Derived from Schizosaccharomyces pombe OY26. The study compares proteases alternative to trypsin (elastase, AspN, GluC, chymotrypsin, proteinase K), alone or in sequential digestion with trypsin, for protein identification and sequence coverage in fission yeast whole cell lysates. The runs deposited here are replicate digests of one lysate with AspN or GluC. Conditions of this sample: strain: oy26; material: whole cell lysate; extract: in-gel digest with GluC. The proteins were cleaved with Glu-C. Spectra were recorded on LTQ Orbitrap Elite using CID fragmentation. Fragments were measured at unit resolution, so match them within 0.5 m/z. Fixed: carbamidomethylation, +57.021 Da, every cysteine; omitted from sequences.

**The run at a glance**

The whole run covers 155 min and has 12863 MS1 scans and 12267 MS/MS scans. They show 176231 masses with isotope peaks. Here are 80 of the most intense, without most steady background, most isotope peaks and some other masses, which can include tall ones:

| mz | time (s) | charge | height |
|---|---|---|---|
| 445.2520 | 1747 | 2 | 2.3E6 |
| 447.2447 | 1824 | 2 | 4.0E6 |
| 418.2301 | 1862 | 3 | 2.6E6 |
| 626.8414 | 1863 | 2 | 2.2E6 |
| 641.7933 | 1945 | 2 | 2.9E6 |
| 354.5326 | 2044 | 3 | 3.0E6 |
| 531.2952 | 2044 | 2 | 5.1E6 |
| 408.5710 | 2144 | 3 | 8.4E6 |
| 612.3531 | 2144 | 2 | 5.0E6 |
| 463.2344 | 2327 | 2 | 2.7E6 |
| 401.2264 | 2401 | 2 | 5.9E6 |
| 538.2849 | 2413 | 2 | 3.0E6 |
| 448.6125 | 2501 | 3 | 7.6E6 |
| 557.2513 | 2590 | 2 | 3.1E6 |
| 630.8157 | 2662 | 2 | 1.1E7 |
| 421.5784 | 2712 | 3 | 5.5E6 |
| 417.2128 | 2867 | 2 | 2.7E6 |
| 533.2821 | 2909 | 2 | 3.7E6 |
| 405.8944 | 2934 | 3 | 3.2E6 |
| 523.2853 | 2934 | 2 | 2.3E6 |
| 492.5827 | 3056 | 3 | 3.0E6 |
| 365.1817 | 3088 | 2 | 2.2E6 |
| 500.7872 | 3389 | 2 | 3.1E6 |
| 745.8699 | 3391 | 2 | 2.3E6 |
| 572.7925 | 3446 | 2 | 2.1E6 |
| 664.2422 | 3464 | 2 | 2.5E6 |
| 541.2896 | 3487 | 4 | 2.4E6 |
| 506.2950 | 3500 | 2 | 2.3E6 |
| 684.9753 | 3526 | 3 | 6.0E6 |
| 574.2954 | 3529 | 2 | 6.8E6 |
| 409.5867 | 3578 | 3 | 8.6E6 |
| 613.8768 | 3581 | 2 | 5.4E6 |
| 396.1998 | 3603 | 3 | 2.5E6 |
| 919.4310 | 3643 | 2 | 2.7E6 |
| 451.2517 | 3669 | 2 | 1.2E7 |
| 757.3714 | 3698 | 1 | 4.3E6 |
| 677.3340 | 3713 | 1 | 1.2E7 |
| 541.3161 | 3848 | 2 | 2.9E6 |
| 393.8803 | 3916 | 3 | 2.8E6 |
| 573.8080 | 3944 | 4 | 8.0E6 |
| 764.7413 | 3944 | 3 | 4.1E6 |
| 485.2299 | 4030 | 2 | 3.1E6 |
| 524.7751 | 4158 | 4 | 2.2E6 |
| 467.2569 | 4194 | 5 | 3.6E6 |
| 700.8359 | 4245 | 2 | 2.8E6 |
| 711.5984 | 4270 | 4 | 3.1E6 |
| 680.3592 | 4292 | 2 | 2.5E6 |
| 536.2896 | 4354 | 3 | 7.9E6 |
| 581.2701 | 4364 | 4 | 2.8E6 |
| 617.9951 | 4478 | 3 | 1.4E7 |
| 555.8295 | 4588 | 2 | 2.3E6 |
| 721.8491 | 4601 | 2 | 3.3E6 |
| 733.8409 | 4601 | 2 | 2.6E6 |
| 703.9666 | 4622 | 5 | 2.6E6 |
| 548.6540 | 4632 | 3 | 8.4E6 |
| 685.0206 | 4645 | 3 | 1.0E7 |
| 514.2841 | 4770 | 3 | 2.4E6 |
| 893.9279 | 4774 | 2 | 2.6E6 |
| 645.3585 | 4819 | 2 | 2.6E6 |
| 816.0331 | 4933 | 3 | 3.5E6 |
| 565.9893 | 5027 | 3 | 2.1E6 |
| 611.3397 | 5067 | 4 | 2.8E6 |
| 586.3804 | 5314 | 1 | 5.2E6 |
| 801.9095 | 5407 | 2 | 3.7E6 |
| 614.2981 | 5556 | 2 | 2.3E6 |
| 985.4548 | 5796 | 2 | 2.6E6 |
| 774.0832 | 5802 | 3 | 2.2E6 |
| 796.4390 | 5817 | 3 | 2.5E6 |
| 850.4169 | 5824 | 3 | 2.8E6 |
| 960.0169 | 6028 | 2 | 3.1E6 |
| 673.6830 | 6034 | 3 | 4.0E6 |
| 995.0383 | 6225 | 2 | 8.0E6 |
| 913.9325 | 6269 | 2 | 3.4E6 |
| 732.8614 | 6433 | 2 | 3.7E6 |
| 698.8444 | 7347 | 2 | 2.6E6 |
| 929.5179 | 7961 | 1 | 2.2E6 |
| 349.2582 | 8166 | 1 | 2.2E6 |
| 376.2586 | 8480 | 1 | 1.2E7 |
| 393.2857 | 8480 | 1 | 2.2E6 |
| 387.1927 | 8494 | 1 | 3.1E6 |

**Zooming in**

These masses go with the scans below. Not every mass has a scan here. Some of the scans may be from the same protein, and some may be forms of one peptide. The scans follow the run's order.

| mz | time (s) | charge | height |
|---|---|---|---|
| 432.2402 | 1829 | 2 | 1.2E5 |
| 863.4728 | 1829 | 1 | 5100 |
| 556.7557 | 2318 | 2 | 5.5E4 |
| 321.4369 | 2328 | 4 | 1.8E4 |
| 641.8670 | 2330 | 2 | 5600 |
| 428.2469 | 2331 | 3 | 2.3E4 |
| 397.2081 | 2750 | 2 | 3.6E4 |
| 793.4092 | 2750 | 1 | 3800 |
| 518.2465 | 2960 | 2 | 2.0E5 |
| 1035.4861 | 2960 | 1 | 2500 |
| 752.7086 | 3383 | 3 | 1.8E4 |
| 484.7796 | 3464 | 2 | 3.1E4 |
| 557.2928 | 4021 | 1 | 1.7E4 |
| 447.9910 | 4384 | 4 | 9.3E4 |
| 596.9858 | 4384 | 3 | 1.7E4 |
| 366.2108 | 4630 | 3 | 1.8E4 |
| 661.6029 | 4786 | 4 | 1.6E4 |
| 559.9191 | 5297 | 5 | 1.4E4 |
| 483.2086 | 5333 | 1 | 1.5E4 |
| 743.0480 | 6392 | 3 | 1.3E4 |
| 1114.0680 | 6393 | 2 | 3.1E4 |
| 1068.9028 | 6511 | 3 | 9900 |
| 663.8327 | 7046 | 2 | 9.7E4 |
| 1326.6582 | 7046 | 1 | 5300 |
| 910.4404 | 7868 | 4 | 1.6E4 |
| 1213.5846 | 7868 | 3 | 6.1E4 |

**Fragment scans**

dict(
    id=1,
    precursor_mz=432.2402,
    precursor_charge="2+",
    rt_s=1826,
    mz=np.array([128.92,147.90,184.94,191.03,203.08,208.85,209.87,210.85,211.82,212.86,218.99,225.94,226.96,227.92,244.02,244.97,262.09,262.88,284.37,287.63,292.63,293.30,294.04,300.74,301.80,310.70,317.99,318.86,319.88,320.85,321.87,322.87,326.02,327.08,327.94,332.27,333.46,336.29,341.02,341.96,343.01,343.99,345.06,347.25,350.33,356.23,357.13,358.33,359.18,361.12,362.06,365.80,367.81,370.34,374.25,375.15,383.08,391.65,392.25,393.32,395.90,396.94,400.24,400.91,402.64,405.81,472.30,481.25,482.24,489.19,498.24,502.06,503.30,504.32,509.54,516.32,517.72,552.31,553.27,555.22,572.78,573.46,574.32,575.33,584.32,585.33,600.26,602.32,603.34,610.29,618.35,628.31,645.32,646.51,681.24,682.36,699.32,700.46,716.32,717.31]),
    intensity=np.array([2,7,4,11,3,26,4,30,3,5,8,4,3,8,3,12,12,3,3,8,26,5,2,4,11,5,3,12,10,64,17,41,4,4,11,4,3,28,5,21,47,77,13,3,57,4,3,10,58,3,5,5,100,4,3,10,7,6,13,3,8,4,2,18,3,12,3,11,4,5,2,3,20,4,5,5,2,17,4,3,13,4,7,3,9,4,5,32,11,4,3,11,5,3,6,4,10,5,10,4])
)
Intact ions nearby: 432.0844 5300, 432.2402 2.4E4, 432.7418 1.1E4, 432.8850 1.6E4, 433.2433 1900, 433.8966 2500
Fragment ions:
| m/z | ion |
|---|---|
| 262.09 | y2 |
| 361.12 | y3 |
| 489.19 | y4 |
| 645.32 | y5 |
| 218.99 | b2 |
| 375.15 | b3 |
| 503.30 | b4 |
| 602.32 | b5 |
| 628.31 | y5-NH3 |
| 584.32 | b5-H2O |
| 191.03 | a2 |
| 347.25 | a3 |
| 359.18 | y6²⁺ or b6²⁺ |
| 699.32 | b6-NH3 or y6-NH3 |
| 716.32 | y6 or b6 |
| 504.32 | b4 isotope |
| 603.34 | b5 isotope |
Sequence: FARKVNE - confident

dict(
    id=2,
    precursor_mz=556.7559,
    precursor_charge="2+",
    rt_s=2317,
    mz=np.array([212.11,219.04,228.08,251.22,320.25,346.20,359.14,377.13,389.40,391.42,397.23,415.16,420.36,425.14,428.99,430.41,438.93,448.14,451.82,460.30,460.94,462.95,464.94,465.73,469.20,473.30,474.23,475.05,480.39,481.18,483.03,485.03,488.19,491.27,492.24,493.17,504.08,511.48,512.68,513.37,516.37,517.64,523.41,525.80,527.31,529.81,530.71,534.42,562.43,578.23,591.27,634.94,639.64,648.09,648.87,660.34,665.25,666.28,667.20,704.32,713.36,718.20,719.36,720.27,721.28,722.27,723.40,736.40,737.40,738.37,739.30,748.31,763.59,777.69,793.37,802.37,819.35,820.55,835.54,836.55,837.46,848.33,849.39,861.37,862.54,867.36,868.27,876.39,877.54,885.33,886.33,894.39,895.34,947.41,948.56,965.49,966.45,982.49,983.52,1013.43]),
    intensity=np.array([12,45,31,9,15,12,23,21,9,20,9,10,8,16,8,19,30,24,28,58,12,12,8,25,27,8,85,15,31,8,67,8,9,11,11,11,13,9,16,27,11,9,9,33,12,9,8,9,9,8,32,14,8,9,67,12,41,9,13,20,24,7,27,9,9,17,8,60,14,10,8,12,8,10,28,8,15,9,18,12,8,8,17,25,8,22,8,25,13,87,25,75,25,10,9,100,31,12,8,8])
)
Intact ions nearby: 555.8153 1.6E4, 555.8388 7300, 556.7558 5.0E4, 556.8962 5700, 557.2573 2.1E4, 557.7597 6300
Fragment ions:
| m/z | ion |
|---|---|
| 219.04 | y2 |
| 320.25 | y3 |
| 377.13 | y4 |
| 448.14 | y5 |
| 722.27 | y7 |
| 885.33 | y8 |
| 1013.43 | y9 |
| 228.08 | b2 |
| 665.25 | b5 |
| 736.40 | b6 |
| 793.37 | b7 |
| 894.39 | b8 |
| 965.49 | b9 |
| 359.14 | y4-H2O |
| 867.36 | y8-H2O |
| 718.20 | b6-H2O |
| 876.39 | b8-H2O |
| 947.41 | b9-H2O |
| 666.28 | b5 isotope |
| 723.40 | y7 isotope |
| 737.40 | b6 isotope |
| 877.54 | b8-H2O isotope |
| 886.33 | y8 isotope |
| 895.34 | b8 isotope |
| 966.45 | b9 isotope |
Sequence: VKYCNAGTAE - confident

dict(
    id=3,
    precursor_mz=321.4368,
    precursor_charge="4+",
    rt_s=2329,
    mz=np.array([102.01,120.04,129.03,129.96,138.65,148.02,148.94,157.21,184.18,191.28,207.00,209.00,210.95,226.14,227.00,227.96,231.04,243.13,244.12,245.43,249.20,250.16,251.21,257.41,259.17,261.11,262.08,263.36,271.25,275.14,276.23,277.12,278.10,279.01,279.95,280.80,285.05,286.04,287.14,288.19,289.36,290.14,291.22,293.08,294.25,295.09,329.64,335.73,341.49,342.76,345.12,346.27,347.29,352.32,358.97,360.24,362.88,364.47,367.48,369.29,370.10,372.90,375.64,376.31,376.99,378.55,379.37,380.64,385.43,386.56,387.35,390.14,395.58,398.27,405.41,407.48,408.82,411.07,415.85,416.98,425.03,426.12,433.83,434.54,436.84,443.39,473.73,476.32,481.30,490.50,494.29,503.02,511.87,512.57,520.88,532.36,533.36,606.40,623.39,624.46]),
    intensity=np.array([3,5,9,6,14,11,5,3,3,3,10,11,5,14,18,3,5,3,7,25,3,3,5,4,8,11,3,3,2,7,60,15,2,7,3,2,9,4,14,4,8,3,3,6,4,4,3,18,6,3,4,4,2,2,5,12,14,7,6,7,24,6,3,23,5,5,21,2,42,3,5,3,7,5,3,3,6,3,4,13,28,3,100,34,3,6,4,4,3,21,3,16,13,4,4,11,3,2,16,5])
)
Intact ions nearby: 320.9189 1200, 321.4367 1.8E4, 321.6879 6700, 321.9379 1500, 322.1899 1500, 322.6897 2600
Fragment ions:
| m/z | ion |
|---|---|
| 148.02 | y1 |
| 261.11 | y2 |
| 398.27 | y3 |
| 623.39 | y5 |
| 433.83 | y7²⁺ |
| 490.50 | y8²⁺ |
| 532.36 | b4 |
| 511.87 | b8²⁺ |
| 287.14 | b2-NH3 |
| 434.54 | b7-H2O²⁺ |
| 129.03 | a1 |
| 276.23 | a2 |
| 376.31 | y6²⁺ or y9³⁺ |
| 379.37 | b6²⁺ or b9³⁺ |
| 120.04 | imm(F) |
| 533.36 | b4 isotope |
| 624.46 | y5 isotope |
Sequence: RFLDKPKHIE - confident

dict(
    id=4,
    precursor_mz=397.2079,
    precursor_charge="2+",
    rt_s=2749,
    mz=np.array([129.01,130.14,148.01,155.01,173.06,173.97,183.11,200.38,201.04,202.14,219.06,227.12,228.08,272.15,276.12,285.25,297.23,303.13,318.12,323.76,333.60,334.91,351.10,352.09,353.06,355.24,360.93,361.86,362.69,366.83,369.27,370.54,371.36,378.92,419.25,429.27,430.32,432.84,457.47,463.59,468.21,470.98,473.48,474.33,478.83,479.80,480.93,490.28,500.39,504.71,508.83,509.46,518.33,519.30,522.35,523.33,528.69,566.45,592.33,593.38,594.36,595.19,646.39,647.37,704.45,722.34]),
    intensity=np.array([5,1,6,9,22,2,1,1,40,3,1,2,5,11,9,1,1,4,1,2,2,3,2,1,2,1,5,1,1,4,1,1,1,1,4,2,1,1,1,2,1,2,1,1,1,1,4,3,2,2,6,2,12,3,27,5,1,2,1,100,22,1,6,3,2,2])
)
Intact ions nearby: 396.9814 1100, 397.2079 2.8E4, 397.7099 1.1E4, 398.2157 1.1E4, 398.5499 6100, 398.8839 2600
Fragment ions:
| m/z | ion |
|---|---|
| 148.01 | y1 |
| 276.12 | y2 |
| 522.35 | y4 |
| 593.38 | y5 |
| 722.34 | y6 |
| 201.04 | b2 |
| 272.15 | b3 |
| 419.25 | b4 |
| 518.33 | b5 |
| 646.39 | b6 |
| 704.45 | y6-H2O |
| 500.39 | b5-H2O |
| 173.06 | a2 |
| 490.28 | a5 |
| 519.30 | b5 isotope |
| 523.33 | y4 isotope |
| 594.36 | y5 isotope |
| 647.37 | b6 isotope |
Sequence: AEAFVKE - confident

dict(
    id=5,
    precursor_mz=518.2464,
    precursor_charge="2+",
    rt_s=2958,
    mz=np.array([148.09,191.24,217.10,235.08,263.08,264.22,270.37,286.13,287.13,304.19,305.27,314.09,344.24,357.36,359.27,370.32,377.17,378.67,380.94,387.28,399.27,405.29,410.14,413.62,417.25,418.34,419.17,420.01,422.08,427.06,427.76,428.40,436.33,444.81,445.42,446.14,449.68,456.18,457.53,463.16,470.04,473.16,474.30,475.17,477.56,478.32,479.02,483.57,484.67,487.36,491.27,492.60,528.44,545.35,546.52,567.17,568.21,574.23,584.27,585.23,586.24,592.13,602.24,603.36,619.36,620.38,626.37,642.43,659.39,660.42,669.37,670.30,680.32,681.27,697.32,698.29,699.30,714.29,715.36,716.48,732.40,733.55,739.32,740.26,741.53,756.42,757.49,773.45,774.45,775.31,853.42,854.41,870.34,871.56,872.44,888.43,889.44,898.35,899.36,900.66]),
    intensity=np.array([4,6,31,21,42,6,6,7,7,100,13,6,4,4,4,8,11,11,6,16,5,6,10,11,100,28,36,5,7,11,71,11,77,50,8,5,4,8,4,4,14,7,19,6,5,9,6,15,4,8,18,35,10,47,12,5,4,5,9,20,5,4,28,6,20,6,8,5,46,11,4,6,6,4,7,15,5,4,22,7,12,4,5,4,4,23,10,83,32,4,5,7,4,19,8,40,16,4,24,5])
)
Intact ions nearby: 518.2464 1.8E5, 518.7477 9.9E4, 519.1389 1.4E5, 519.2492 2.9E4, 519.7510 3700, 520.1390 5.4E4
Fragment ions:
| m/z | ion |
|---|---|
| 148.09 | y1 |
| 304.19 | y2 |
| 417.25 | y3 |
| 545.35 | y4 |
| 659.39 | y5 |
| 773.45 | y6 |
| 387.28 | y6²⁺ |
| 888.43 | y7 |
| 263.08 | b2 |
| 377.17 | b3 |
| 491.27 | b4 |
| 619.36 | b5 |
| 732.40 | b6 |
| 286.13 | y2-H2O |
| 399.27 | y3-H2O |
| 756.42 | y6-NH3 |
| 473.16 | b4-H2O |
| 602.24 | b5-NH3 |
| 714.29 | b6-H2O |
| 715.36 | b6-NH3 |
| 235.08 | a2 |
| 444.81 | y7²⁺ or b7²⁺ |
| 418.34 | y3 isotope |
| 546.52 | y4 isotope |
| 603.36 | b5-NH3 isotope |
| 620.38 | b5 isotope |
| 660.42 | y5 isotope |
| 716.48 | b6-NH3 isotope |
| 733.55 | b6 isotope |
| 757.49 | y6-NH3 isotope |
| 774.45 | y6 isotope |
| 889.44 | y7 isotope |
Sequence: FDNNQLRE - confident

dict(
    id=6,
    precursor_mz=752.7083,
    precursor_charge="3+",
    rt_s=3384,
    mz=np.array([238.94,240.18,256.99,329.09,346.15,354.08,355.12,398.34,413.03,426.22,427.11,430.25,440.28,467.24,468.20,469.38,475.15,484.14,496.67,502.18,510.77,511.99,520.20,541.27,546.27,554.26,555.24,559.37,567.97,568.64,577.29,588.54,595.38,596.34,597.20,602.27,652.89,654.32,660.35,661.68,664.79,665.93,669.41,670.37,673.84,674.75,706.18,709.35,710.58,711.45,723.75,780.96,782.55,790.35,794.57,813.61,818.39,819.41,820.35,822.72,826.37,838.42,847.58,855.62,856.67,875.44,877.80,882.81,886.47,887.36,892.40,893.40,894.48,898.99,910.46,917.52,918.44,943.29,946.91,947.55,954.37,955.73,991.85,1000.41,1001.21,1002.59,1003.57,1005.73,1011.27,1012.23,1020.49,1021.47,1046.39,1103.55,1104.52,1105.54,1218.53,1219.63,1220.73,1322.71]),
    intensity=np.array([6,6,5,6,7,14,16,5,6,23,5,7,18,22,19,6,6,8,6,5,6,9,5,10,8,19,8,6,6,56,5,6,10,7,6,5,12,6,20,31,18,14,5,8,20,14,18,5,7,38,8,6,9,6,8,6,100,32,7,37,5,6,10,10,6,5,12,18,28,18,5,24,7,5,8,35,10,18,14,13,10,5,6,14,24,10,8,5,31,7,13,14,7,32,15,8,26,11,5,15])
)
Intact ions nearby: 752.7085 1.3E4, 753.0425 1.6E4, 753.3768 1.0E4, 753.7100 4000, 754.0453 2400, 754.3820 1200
Fragment ions:
| m/z | ion |
|---|---|
| 346.15 | y3 |
| 546.27 | y5 |
| 660.35 | y6 |
| 818.39 | y8 |
| 917.52 | y9 |
| 1103.55 | y11 |
| 1218.53 | y12 |
| 673.84 | y13²⁺ |
| 822.72 | y16²⁺ |
| 886.47 | y17²⁺ |
| 943.29 | y18²⁺ |
| 1000.41 | y19²⁺ |
| 910.46 | b8 |
| 577.29 | b10²⁺ |
| 670.37 | b12²⁺ |
| 664.79 | y13-H2O²⁺ |
| 354.08 | b3-H2O |
| 355.12 | b3-NH3 |
| 467.24 | b4-H2O |
| 595.38 | b5-H2O |
| 893.40 | b8-NH3 |
| 1021.47 | b9-NH3 |
| 946.91 | b18-H2O²⁺ |
| 1011.27 | b19-H2O²⁺ |
| 819.41 | y8 isotope |
| 894.48 | b8-NH3 isotope |
| 918.44 | y9 isotope |
| 1104.52 | y11 isotope |
| 1219.63 | y12 isotope |
Sequence: QQDIKPTVQN[Deamidated]GEVSANAEQKA - probable

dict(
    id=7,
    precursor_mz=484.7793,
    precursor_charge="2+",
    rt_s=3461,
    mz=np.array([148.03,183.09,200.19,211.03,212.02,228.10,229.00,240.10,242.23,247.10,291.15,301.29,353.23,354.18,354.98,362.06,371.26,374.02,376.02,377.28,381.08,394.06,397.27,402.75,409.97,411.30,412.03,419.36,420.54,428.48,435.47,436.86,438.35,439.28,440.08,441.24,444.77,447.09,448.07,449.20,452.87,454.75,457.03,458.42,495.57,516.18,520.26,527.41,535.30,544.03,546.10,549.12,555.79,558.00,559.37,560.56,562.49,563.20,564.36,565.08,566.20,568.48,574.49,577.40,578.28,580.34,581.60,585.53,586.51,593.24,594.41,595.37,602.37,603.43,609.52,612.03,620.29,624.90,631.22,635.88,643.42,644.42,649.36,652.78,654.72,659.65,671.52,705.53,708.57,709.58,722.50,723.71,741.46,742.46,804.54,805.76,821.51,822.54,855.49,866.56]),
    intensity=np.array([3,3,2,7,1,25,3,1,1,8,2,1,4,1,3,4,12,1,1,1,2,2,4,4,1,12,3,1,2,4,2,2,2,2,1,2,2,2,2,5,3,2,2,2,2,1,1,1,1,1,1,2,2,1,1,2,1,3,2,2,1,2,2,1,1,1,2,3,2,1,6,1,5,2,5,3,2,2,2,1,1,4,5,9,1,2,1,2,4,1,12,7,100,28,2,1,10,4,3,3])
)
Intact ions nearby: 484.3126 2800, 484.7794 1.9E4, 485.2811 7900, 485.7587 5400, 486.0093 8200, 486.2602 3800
Fragment ions:
| m/z | ion |
|---|---|
| 148.03 | y1 |
| 247.10 | y2 |
| 644.42 | y5 |
| 741.46 | y6 |
| 371.26 | y6²⁺ |
| 855.49 | y7 |
| 228.10 | b2 |
| 594.41 | b5 |
| 722.50 | b6 |
| 821.51 | b7 |
| 411.30 | b7²⁺ |
| 595.37 | b5 isotope |
| 742.46 | y6 isotope |
| 822.54 | b7 isotope |
Sequence: LNPRLQVE - possible; else INPRIQVE - possible
The I/L forms fit the peaks equally well.

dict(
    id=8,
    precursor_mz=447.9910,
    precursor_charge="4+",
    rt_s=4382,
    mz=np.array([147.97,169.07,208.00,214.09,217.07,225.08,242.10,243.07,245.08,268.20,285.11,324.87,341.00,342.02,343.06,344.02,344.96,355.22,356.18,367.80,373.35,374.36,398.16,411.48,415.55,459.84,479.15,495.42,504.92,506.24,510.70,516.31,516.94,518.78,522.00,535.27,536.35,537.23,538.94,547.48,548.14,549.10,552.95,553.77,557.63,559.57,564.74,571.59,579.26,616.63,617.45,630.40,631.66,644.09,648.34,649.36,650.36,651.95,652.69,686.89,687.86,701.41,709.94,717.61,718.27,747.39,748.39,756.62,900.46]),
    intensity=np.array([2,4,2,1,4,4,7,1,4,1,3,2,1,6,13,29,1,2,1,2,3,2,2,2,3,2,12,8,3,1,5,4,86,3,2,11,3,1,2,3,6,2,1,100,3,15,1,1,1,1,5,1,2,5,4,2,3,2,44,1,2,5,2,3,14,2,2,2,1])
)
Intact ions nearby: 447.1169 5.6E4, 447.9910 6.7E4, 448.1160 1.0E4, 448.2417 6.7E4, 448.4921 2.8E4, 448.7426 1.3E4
Fragment ions:
| m/z | ion |
|---|---|
| 285.11 | y2 |
| 398.16 | y3 |
| 535.27 | y4 |
| 648.34 | y5 |
| 495.42 | y9²⁺ |
| 652.69 | y12²⁺ |
| 718.27 | y13²⁺ |
| 479.15 | y13³⁺ |
| 516.94 | y14³⁺ |
| 242.10 | b2 |
| 225.08 | b2-NH3 |
| 559.57 | y10²⁺ or y15³⁺ |
| 536.35 | y4 isotope |
| 649.36 | y5 isotope |
Sequence: IQLMADKAGNVIHLHE - confident

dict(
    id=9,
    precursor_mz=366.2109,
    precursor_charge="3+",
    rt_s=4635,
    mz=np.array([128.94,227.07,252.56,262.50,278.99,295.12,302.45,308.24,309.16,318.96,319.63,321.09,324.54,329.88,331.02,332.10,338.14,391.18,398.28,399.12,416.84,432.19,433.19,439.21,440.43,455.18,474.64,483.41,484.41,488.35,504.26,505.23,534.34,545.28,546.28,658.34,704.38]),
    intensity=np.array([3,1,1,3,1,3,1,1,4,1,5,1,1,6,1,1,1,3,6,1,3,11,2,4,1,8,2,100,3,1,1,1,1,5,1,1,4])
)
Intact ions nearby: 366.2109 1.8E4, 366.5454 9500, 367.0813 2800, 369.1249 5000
Fragment ions:
| m/z | ion |
|---|---|
| 432.19 | y4 |
| 545.28 | y5 |
| 329.88 | y6²⁺ |
| 398.28 | y7²⁺ |
| 455.18 | y8²⁺ |
| 483.41 | y9²⁺ |
| 439.21 | b4 |
| 704.38 | b7-H2O |
| 433.19 | y4 isotope |
| 546.28 | y5 isotope |
Sequence: MGIHILGIKD - confident

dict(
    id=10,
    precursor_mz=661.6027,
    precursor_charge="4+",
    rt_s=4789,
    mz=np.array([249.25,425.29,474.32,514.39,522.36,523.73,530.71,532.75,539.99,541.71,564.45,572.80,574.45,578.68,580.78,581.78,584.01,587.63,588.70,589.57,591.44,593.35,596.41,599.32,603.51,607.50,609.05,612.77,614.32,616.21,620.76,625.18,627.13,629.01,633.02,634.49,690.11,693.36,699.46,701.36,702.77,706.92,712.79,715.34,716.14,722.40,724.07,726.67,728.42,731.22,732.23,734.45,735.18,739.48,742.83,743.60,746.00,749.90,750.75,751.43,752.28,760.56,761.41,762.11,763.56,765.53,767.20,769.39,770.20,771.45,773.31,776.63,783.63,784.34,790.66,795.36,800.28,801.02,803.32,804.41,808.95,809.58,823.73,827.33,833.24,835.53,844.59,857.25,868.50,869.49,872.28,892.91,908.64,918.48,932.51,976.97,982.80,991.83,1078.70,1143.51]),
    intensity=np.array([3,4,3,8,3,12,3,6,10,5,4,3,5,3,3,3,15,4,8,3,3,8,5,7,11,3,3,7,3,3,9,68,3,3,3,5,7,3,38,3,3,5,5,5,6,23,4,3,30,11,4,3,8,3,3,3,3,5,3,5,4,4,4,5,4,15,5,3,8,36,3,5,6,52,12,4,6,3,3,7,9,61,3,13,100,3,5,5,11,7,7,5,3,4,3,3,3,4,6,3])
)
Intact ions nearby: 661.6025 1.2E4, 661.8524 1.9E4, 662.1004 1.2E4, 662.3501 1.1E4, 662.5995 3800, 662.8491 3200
Fragment ions:
| m/z | ion |
|---|---|
| 809.58 | y7 |
| 731.22 | b14²⁺ |
| 593.35 | b17³⁺ |
| 699.46 | b20³⁺ |
| 728.42 | b21³⁺ |
| 771.45 | b22³⁺ |
| 833.24 | b24³⁺ |
Sequence: IVSIAKRTGANLVHPGYGFLSENAE - likely

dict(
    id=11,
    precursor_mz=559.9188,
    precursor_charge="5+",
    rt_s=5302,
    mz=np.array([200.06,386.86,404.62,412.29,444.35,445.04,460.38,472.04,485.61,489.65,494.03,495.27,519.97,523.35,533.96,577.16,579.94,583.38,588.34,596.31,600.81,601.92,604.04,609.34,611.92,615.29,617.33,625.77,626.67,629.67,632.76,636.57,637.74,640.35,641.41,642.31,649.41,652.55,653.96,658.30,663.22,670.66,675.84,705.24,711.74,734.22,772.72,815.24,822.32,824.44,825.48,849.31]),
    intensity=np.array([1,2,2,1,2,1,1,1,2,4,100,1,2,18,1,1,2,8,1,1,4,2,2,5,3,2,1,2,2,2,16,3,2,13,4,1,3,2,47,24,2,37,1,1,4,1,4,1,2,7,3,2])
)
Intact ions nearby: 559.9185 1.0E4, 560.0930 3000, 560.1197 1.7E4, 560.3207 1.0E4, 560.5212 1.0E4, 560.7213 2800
Fragment ions:
| m/z | ion |
|---|---|
| 386.86 | y7²⁺ |
| 444.35 | y8²⁺ |
| 640.35 | y11²⁺ |
| 658.30 | y17³⁺ |
| 824.44 | b8 |
| 825.48 | b8 isotope |
Sequence: IAPAKDLDPKIRQALYDDAIKIAKE - probable

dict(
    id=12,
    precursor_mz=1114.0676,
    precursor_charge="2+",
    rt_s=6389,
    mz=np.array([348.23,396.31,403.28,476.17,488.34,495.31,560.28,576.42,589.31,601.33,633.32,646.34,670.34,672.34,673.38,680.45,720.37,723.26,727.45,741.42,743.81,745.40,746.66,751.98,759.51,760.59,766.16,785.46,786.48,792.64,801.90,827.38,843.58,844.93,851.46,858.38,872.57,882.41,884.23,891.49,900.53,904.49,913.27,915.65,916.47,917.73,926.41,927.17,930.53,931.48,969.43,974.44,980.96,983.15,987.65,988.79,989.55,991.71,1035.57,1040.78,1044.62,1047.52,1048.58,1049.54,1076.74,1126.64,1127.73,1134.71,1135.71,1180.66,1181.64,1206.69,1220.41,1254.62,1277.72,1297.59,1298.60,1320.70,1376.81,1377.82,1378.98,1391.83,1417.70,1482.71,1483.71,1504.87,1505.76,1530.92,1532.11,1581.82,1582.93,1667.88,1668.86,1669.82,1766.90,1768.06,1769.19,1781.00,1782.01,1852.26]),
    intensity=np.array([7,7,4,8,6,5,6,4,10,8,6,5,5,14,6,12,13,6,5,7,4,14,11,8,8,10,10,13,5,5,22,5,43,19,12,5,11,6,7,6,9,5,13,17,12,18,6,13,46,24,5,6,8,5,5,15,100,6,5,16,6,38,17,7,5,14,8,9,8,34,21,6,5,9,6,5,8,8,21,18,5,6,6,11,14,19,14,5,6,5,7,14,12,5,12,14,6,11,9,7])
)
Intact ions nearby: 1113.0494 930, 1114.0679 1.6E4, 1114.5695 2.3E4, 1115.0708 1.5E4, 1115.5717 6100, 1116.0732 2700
Fragment ions:
| m/z | ion |
|---|---|
| 560.28 | y5 |
| 723.26 | y6 |
| 851.46 | y8 |
| 1047.52 | y10 |
| 1134.71 | y11 |
| 1297.59 | y12 |
| 1482.71 | y14 |
| 1581.82 | y15 |
| 1766.90 | y17 |
| 884.23 | y17²⁺ |
| 348.23 | b3 |
| 646.34 | b6 |
| 745.40 | b7 |
| 930.53 | b9 |
| 1180.66 | b11 |
| 1277.72 | b12 |
| 1376.81 | b13 |
| 1504.87 | b15 |
| 1667.88 | b16 |
| 1781.00 | b17 |
| 1040.78 | b20²⁺ |
| 727.45 | b7-H2O |
| 785.46 | b8-NH3 |
| 786.48 | b8-NH3 isotope |
| 931.48 | b9 isotope |
| 1048.58 | y10 isotope |
| 1135.71 | y11 isotope |
| 1181.64 | b11 isotope |
| 1377.82 | b13 isotope |
| 1505.76 | b15 isotope |
| 1668.86 | b16 isotope |
| 1768.06 | y17 isotope |
| 1782.01 | b17 isotope |
Sequence: SYPIGKVGQYSPVGAYLAIDE - confident

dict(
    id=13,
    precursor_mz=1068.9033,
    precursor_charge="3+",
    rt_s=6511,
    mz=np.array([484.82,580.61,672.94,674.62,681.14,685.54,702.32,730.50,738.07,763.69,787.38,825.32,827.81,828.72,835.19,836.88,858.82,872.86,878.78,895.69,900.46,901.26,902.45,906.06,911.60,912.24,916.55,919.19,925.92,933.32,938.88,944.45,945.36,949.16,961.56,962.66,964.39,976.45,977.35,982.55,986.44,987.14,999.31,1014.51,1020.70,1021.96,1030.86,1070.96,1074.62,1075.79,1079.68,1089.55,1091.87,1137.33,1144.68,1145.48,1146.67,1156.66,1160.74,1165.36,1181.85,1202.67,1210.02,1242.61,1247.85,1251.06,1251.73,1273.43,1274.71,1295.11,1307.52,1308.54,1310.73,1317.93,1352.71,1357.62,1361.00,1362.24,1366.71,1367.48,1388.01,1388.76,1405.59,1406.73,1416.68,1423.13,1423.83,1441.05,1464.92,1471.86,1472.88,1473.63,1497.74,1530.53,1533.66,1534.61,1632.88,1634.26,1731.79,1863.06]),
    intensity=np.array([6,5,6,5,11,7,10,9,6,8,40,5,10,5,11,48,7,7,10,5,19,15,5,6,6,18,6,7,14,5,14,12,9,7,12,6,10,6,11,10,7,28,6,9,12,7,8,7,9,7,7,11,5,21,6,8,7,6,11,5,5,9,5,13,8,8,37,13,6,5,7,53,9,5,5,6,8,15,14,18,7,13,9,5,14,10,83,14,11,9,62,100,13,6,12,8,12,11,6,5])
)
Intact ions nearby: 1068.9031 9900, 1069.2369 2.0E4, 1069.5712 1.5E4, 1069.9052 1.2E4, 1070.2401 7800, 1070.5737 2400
Fragment ions:
| m/z | ion |
|---|---|
| 933.32 | y9 |
| 1405.59 | y14 |
| 1533.66 | y15 |
| 1632.88 | y16 |
| 1731.79 | y17 |
| 1361.00 | y27²⁺ |
| 961.56 | b10 |
| 1074.62 | b11 |
| 1202.67 | b12 |
| 702.32 | b14²⁺ |
| 1473.63 | b15 |
| 836.88 | b17²⁺ |
| 900.46 | b18²⁺ |
| 1079.68 | b22²⁺ |
| 1165.36 | b24²⁺ |
| 1423.13 | b29²⁺ |
| 1472.88 | b30²⁺ |
| 982.55 | b30³⁺ |
| 787.38 | b16²⁺ or b8-H2O |
| 962.66 | b10 isotope |
| 1075.79 | b11 isotope |
| 1406.73 | y14 isotope |
| 1534.61 | y15 isotope |
Sequence: IVISAPHSGVLKSLAVVQGDSVNGGDLCAVLE - confident

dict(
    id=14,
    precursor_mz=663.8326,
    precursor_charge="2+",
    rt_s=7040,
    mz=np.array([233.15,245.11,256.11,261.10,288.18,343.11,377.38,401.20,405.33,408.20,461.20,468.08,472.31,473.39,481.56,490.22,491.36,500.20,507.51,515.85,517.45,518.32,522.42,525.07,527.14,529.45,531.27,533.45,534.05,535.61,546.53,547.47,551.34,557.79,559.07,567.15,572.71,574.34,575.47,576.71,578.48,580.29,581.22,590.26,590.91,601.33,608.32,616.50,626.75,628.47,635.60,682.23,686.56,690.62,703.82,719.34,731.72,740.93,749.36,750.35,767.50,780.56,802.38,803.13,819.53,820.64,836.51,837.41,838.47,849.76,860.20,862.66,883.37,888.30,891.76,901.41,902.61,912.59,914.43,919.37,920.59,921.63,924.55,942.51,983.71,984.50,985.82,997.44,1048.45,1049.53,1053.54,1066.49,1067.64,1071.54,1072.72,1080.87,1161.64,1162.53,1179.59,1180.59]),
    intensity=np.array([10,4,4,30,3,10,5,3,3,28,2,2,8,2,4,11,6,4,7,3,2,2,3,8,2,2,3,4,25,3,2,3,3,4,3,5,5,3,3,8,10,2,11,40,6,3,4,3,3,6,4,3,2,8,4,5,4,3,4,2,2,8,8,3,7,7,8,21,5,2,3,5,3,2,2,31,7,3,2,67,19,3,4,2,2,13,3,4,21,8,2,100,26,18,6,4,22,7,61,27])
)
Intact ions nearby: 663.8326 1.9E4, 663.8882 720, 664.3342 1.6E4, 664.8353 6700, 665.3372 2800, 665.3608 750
Fragment ions:
| m/z | ion |
|---|---|
| 261.10 | y2 |
| 408.20 | y3 |
| 608.32 | y5 |
| 780.56 | y7 |
| 837.41 | y8 |
| 984.50 | y9 |
| 1071.54 | y10 |
| 256.11 | b3 |
| 343.11 | b4 |
| 490.22 | b5 |
| 719.34 | b8 |
| 919.37 | b10 |
| 1066.49 | b11 |
| 1179.59 | b12 |
| 590.26 | y5-H2O |
| 1053.54 | y10-H2O |
| 472.31 | b5-H2O |
| 802.38 | b9-H2O |
| 901.41 | b10-H2O |
| 1048.45 | b11-H2O |
| 1161.64 | b12-H2O |
| 473.39 | b5-H2O isotope |
| 838.47 | y8 isotope |
| 1049.53 | b11-H2O isotope |
| 1067.64 | b11 isotope |
| 1072.72 | y10 isotope |
| 1162.53 | b12-H2O isotope |
| 1180.59 | b12 isotope |
Sequence: ALASFGDGTVFIE - confident

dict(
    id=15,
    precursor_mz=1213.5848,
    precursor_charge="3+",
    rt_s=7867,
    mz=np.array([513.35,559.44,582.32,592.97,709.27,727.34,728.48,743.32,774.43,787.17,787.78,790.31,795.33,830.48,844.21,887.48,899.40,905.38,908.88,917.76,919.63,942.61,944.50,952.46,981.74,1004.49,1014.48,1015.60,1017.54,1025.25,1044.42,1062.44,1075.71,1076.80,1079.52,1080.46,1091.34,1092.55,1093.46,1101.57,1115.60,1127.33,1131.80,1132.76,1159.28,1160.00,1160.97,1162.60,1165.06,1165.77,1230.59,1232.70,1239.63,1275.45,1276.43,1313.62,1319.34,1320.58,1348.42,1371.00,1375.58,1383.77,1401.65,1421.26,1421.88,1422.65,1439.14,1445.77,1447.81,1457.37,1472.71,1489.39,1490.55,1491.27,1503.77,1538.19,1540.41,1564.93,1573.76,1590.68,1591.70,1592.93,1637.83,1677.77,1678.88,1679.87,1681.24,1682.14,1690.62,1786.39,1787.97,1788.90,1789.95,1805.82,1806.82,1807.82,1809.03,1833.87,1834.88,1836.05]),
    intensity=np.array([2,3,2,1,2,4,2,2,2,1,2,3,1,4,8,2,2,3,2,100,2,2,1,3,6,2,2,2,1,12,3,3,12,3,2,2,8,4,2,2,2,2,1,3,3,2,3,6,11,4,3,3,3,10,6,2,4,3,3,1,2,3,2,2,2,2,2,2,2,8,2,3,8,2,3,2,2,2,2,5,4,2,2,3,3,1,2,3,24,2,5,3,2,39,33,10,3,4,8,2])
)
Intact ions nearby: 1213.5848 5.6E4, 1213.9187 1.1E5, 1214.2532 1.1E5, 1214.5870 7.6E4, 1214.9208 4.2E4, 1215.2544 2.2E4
Fragment ions:
| m/z | ion |
|---|---|
| 790.31 | y7 |
| 905.38 | y8 |
| 1004.49 | y9 |
| 1091.34 | y10 |
| 1162.60 | y11 |
| 1275.45 | y12 |
| 1445.77 | y14 |
| 1833.87 | y18 |
| 917.76 | y18²⁺ |
| 981.74 | y19²⁺ |
| 1025.25 | y20²⁺ |
| 1075.71 | y21²⁺ |
| 727.34 | b8 |
| 1101.57 | b12 |
| 1232.70 | b13 |
| 1590.68 | b17 |
| 1677.77 | b18 |
| 1805.82 | b19 |
| 709.27 | b8-H2O |
| 728.48 | b8 isotope |
| 1276.43 | y12 isotope |
| 1591.70 | b17 isotope |
| 1678.88 | b18 isotope |
| 1806.82 | b19 isotope |
Sequence: AGADVVDVATDSMSGLTSQPSFGAVLASVDGTDKQLE - confident

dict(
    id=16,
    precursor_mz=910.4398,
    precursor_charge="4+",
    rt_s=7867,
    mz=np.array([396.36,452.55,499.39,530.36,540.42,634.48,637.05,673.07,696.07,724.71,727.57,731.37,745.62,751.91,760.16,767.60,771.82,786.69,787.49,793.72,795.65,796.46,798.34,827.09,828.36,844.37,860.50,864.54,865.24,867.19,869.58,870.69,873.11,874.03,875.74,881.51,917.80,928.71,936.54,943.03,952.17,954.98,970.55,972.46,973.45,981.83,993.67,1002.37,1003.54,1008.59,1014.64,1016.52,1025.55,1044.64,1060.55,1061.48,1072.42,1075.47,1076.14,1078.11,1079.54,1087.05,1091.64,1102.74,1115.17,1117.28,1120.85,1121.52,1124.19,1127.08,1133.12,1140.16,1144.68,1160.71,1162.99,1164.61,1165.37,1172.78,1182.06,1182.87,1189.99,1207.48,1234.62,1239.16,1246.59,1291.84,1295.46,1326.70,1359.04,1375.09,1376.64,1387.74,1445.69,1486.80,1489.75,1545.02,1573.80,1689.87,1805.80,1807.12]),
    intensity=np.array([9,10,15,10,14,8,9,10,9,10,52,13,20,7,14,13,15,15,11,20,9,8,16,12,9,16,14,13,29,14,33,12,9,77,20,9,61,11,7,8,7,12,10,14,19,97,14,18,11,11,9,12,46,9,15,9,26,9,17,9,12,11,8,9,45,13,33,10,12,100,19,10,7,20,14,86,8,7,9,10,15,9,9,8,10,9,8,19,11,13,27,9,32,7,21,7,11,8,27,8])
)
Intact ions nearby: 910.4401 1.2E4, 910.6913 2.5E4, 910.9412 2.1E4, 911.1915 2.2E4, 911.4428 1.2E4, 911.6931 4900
Same neutral mass as scan 15, in a different charge state and at about the same time. Shared peaks include scan 15's b8, b19, y10, y14, y18²⁺, y19²⁺ and y21²⁺.
Fragment ions:
| m/z | ion |
|---|---|
| 1091.64 | y10 |
| 1445.69 | y14 |
| 751.91 | y15²⁺ |
| 917.80 | y18²⁺ |
| 981.83 | y19²⁺ |
| 1075.47 | y21²⁺ |
| 1160.71 | y23²⁺ |
| 727.57 | b8 |
| 798.34 | b9 |
| 1014.64 | b11 |
| 1376.64 | b15 |
| 1489.75 | b16 |
| 1805.80 | b19 |
| 952.17 | b20²⁺ |
| 1133.12 | b24²⁺ |
| 1182.87 | b25²⁺ |
| 1239.16 | b26²⁺ |
| 1689.87 | b35²⁺ |
| 1144.68 | y11-H2O |
| 881.51 | b10-H2O |
| 943.03 | b20-H2O²⁺ |
Sequence: AGADVVDVATDSMSGLTSQPSFGAVLASVDGTDKQLE - probable

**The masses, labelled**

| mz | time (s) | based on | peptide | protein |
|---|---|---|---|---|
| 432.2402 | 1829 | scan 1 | FARKVNE | pyr1 |
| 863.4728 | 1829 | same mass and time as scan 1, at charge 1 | FARKVNE | pyr1 |
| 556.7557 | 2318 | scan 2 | VKYCNAGTAE | pyr1 |
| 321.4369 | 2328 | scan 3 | RFLDKPKHIE | pyr1 |
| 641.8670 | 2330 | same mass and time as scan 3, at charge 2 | RFLDKPKHIE | pyr1 |
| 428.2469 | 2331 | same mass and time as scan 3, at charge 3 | RFLDKPKHIE | pyr1 |
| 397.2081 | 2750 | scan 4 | AEAFVKE | pyr1 |
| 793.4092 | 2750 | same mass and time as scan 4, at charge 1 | AEAFVKE | pyr1 |
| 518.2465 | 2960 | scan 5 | FDNNQLRE | pyr1 |
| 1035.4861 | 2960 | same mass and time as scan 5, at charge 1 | FDNNQLRE | pyr1 |
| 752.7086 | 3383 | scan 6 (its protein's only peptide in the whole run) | QQDIKPTVQN[Deamidated]GEVSANAEQKA | rpn8 (rests on one peptide) |
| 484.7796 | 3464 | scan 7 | LNPRLQVE (I or L uncertain) | pyr1 (or a close relative) |
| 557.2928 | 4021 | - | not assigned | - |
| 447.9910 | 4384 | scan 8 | IQLMADKAGNVIHLHE | pyr1 |
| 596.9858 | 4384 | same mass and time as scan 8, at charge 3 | IQLMADKAGNVIHLHE | pyr1 |
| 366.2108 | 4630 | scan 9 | MGIHILGIKD | pyr1 |
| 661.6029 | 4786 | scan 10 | IVSIAKRTGANLVHPGYGFLSENAE (uncertain) | pyr1, if the peptide is right |
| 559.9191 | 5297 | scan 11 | IAPAKDLDPKIRQALYDDAIKIAKE | pyr1 |
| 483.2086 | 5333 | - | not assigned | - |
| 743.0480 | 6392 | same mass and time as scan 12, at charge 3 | SYPIGKVGQYSPVGAYLAIDE | pyr1 |
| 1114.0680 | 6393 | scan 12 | SYPIGKVGQYSPVGAYLAIDE | pyr1 |
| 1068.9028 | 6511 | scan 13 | IVISAPHSGVLKSLAVVQGDSVNGGDLCAVLE | pyr1 |
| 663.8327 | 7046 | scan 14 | ALASFGDGTVFIE | pyr1 |
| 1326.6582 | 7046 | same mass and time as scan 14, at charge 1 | ALASFGDGTVFIE | pyr1 |
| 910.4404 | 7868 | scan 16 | AGADVVDVATDSMSGLTSQPSFGAVLASVDGTDKQLE | pyr1 |
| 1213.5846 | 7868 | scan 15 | AGADVVDVATDSMSGLTSQPSFGAVLASVDGTDKQLE | pyr1 |

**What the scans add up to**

- Scans 1, 2, 3, 4, 5, 7, 8, 9, 11, 12, 13, 14, 15 and 16: 13 peptides of Pyruvate carboxylase (pyr1, Q9UUE1). These scans cover residues 79-99, 125-131, 178-184, 222-260, 275-309, 323-330, 739-748, 795-839 and 1152-1183 of its 1185 residues. 1 of the peptides could also come from a close relative. Scan 10 may belong here too.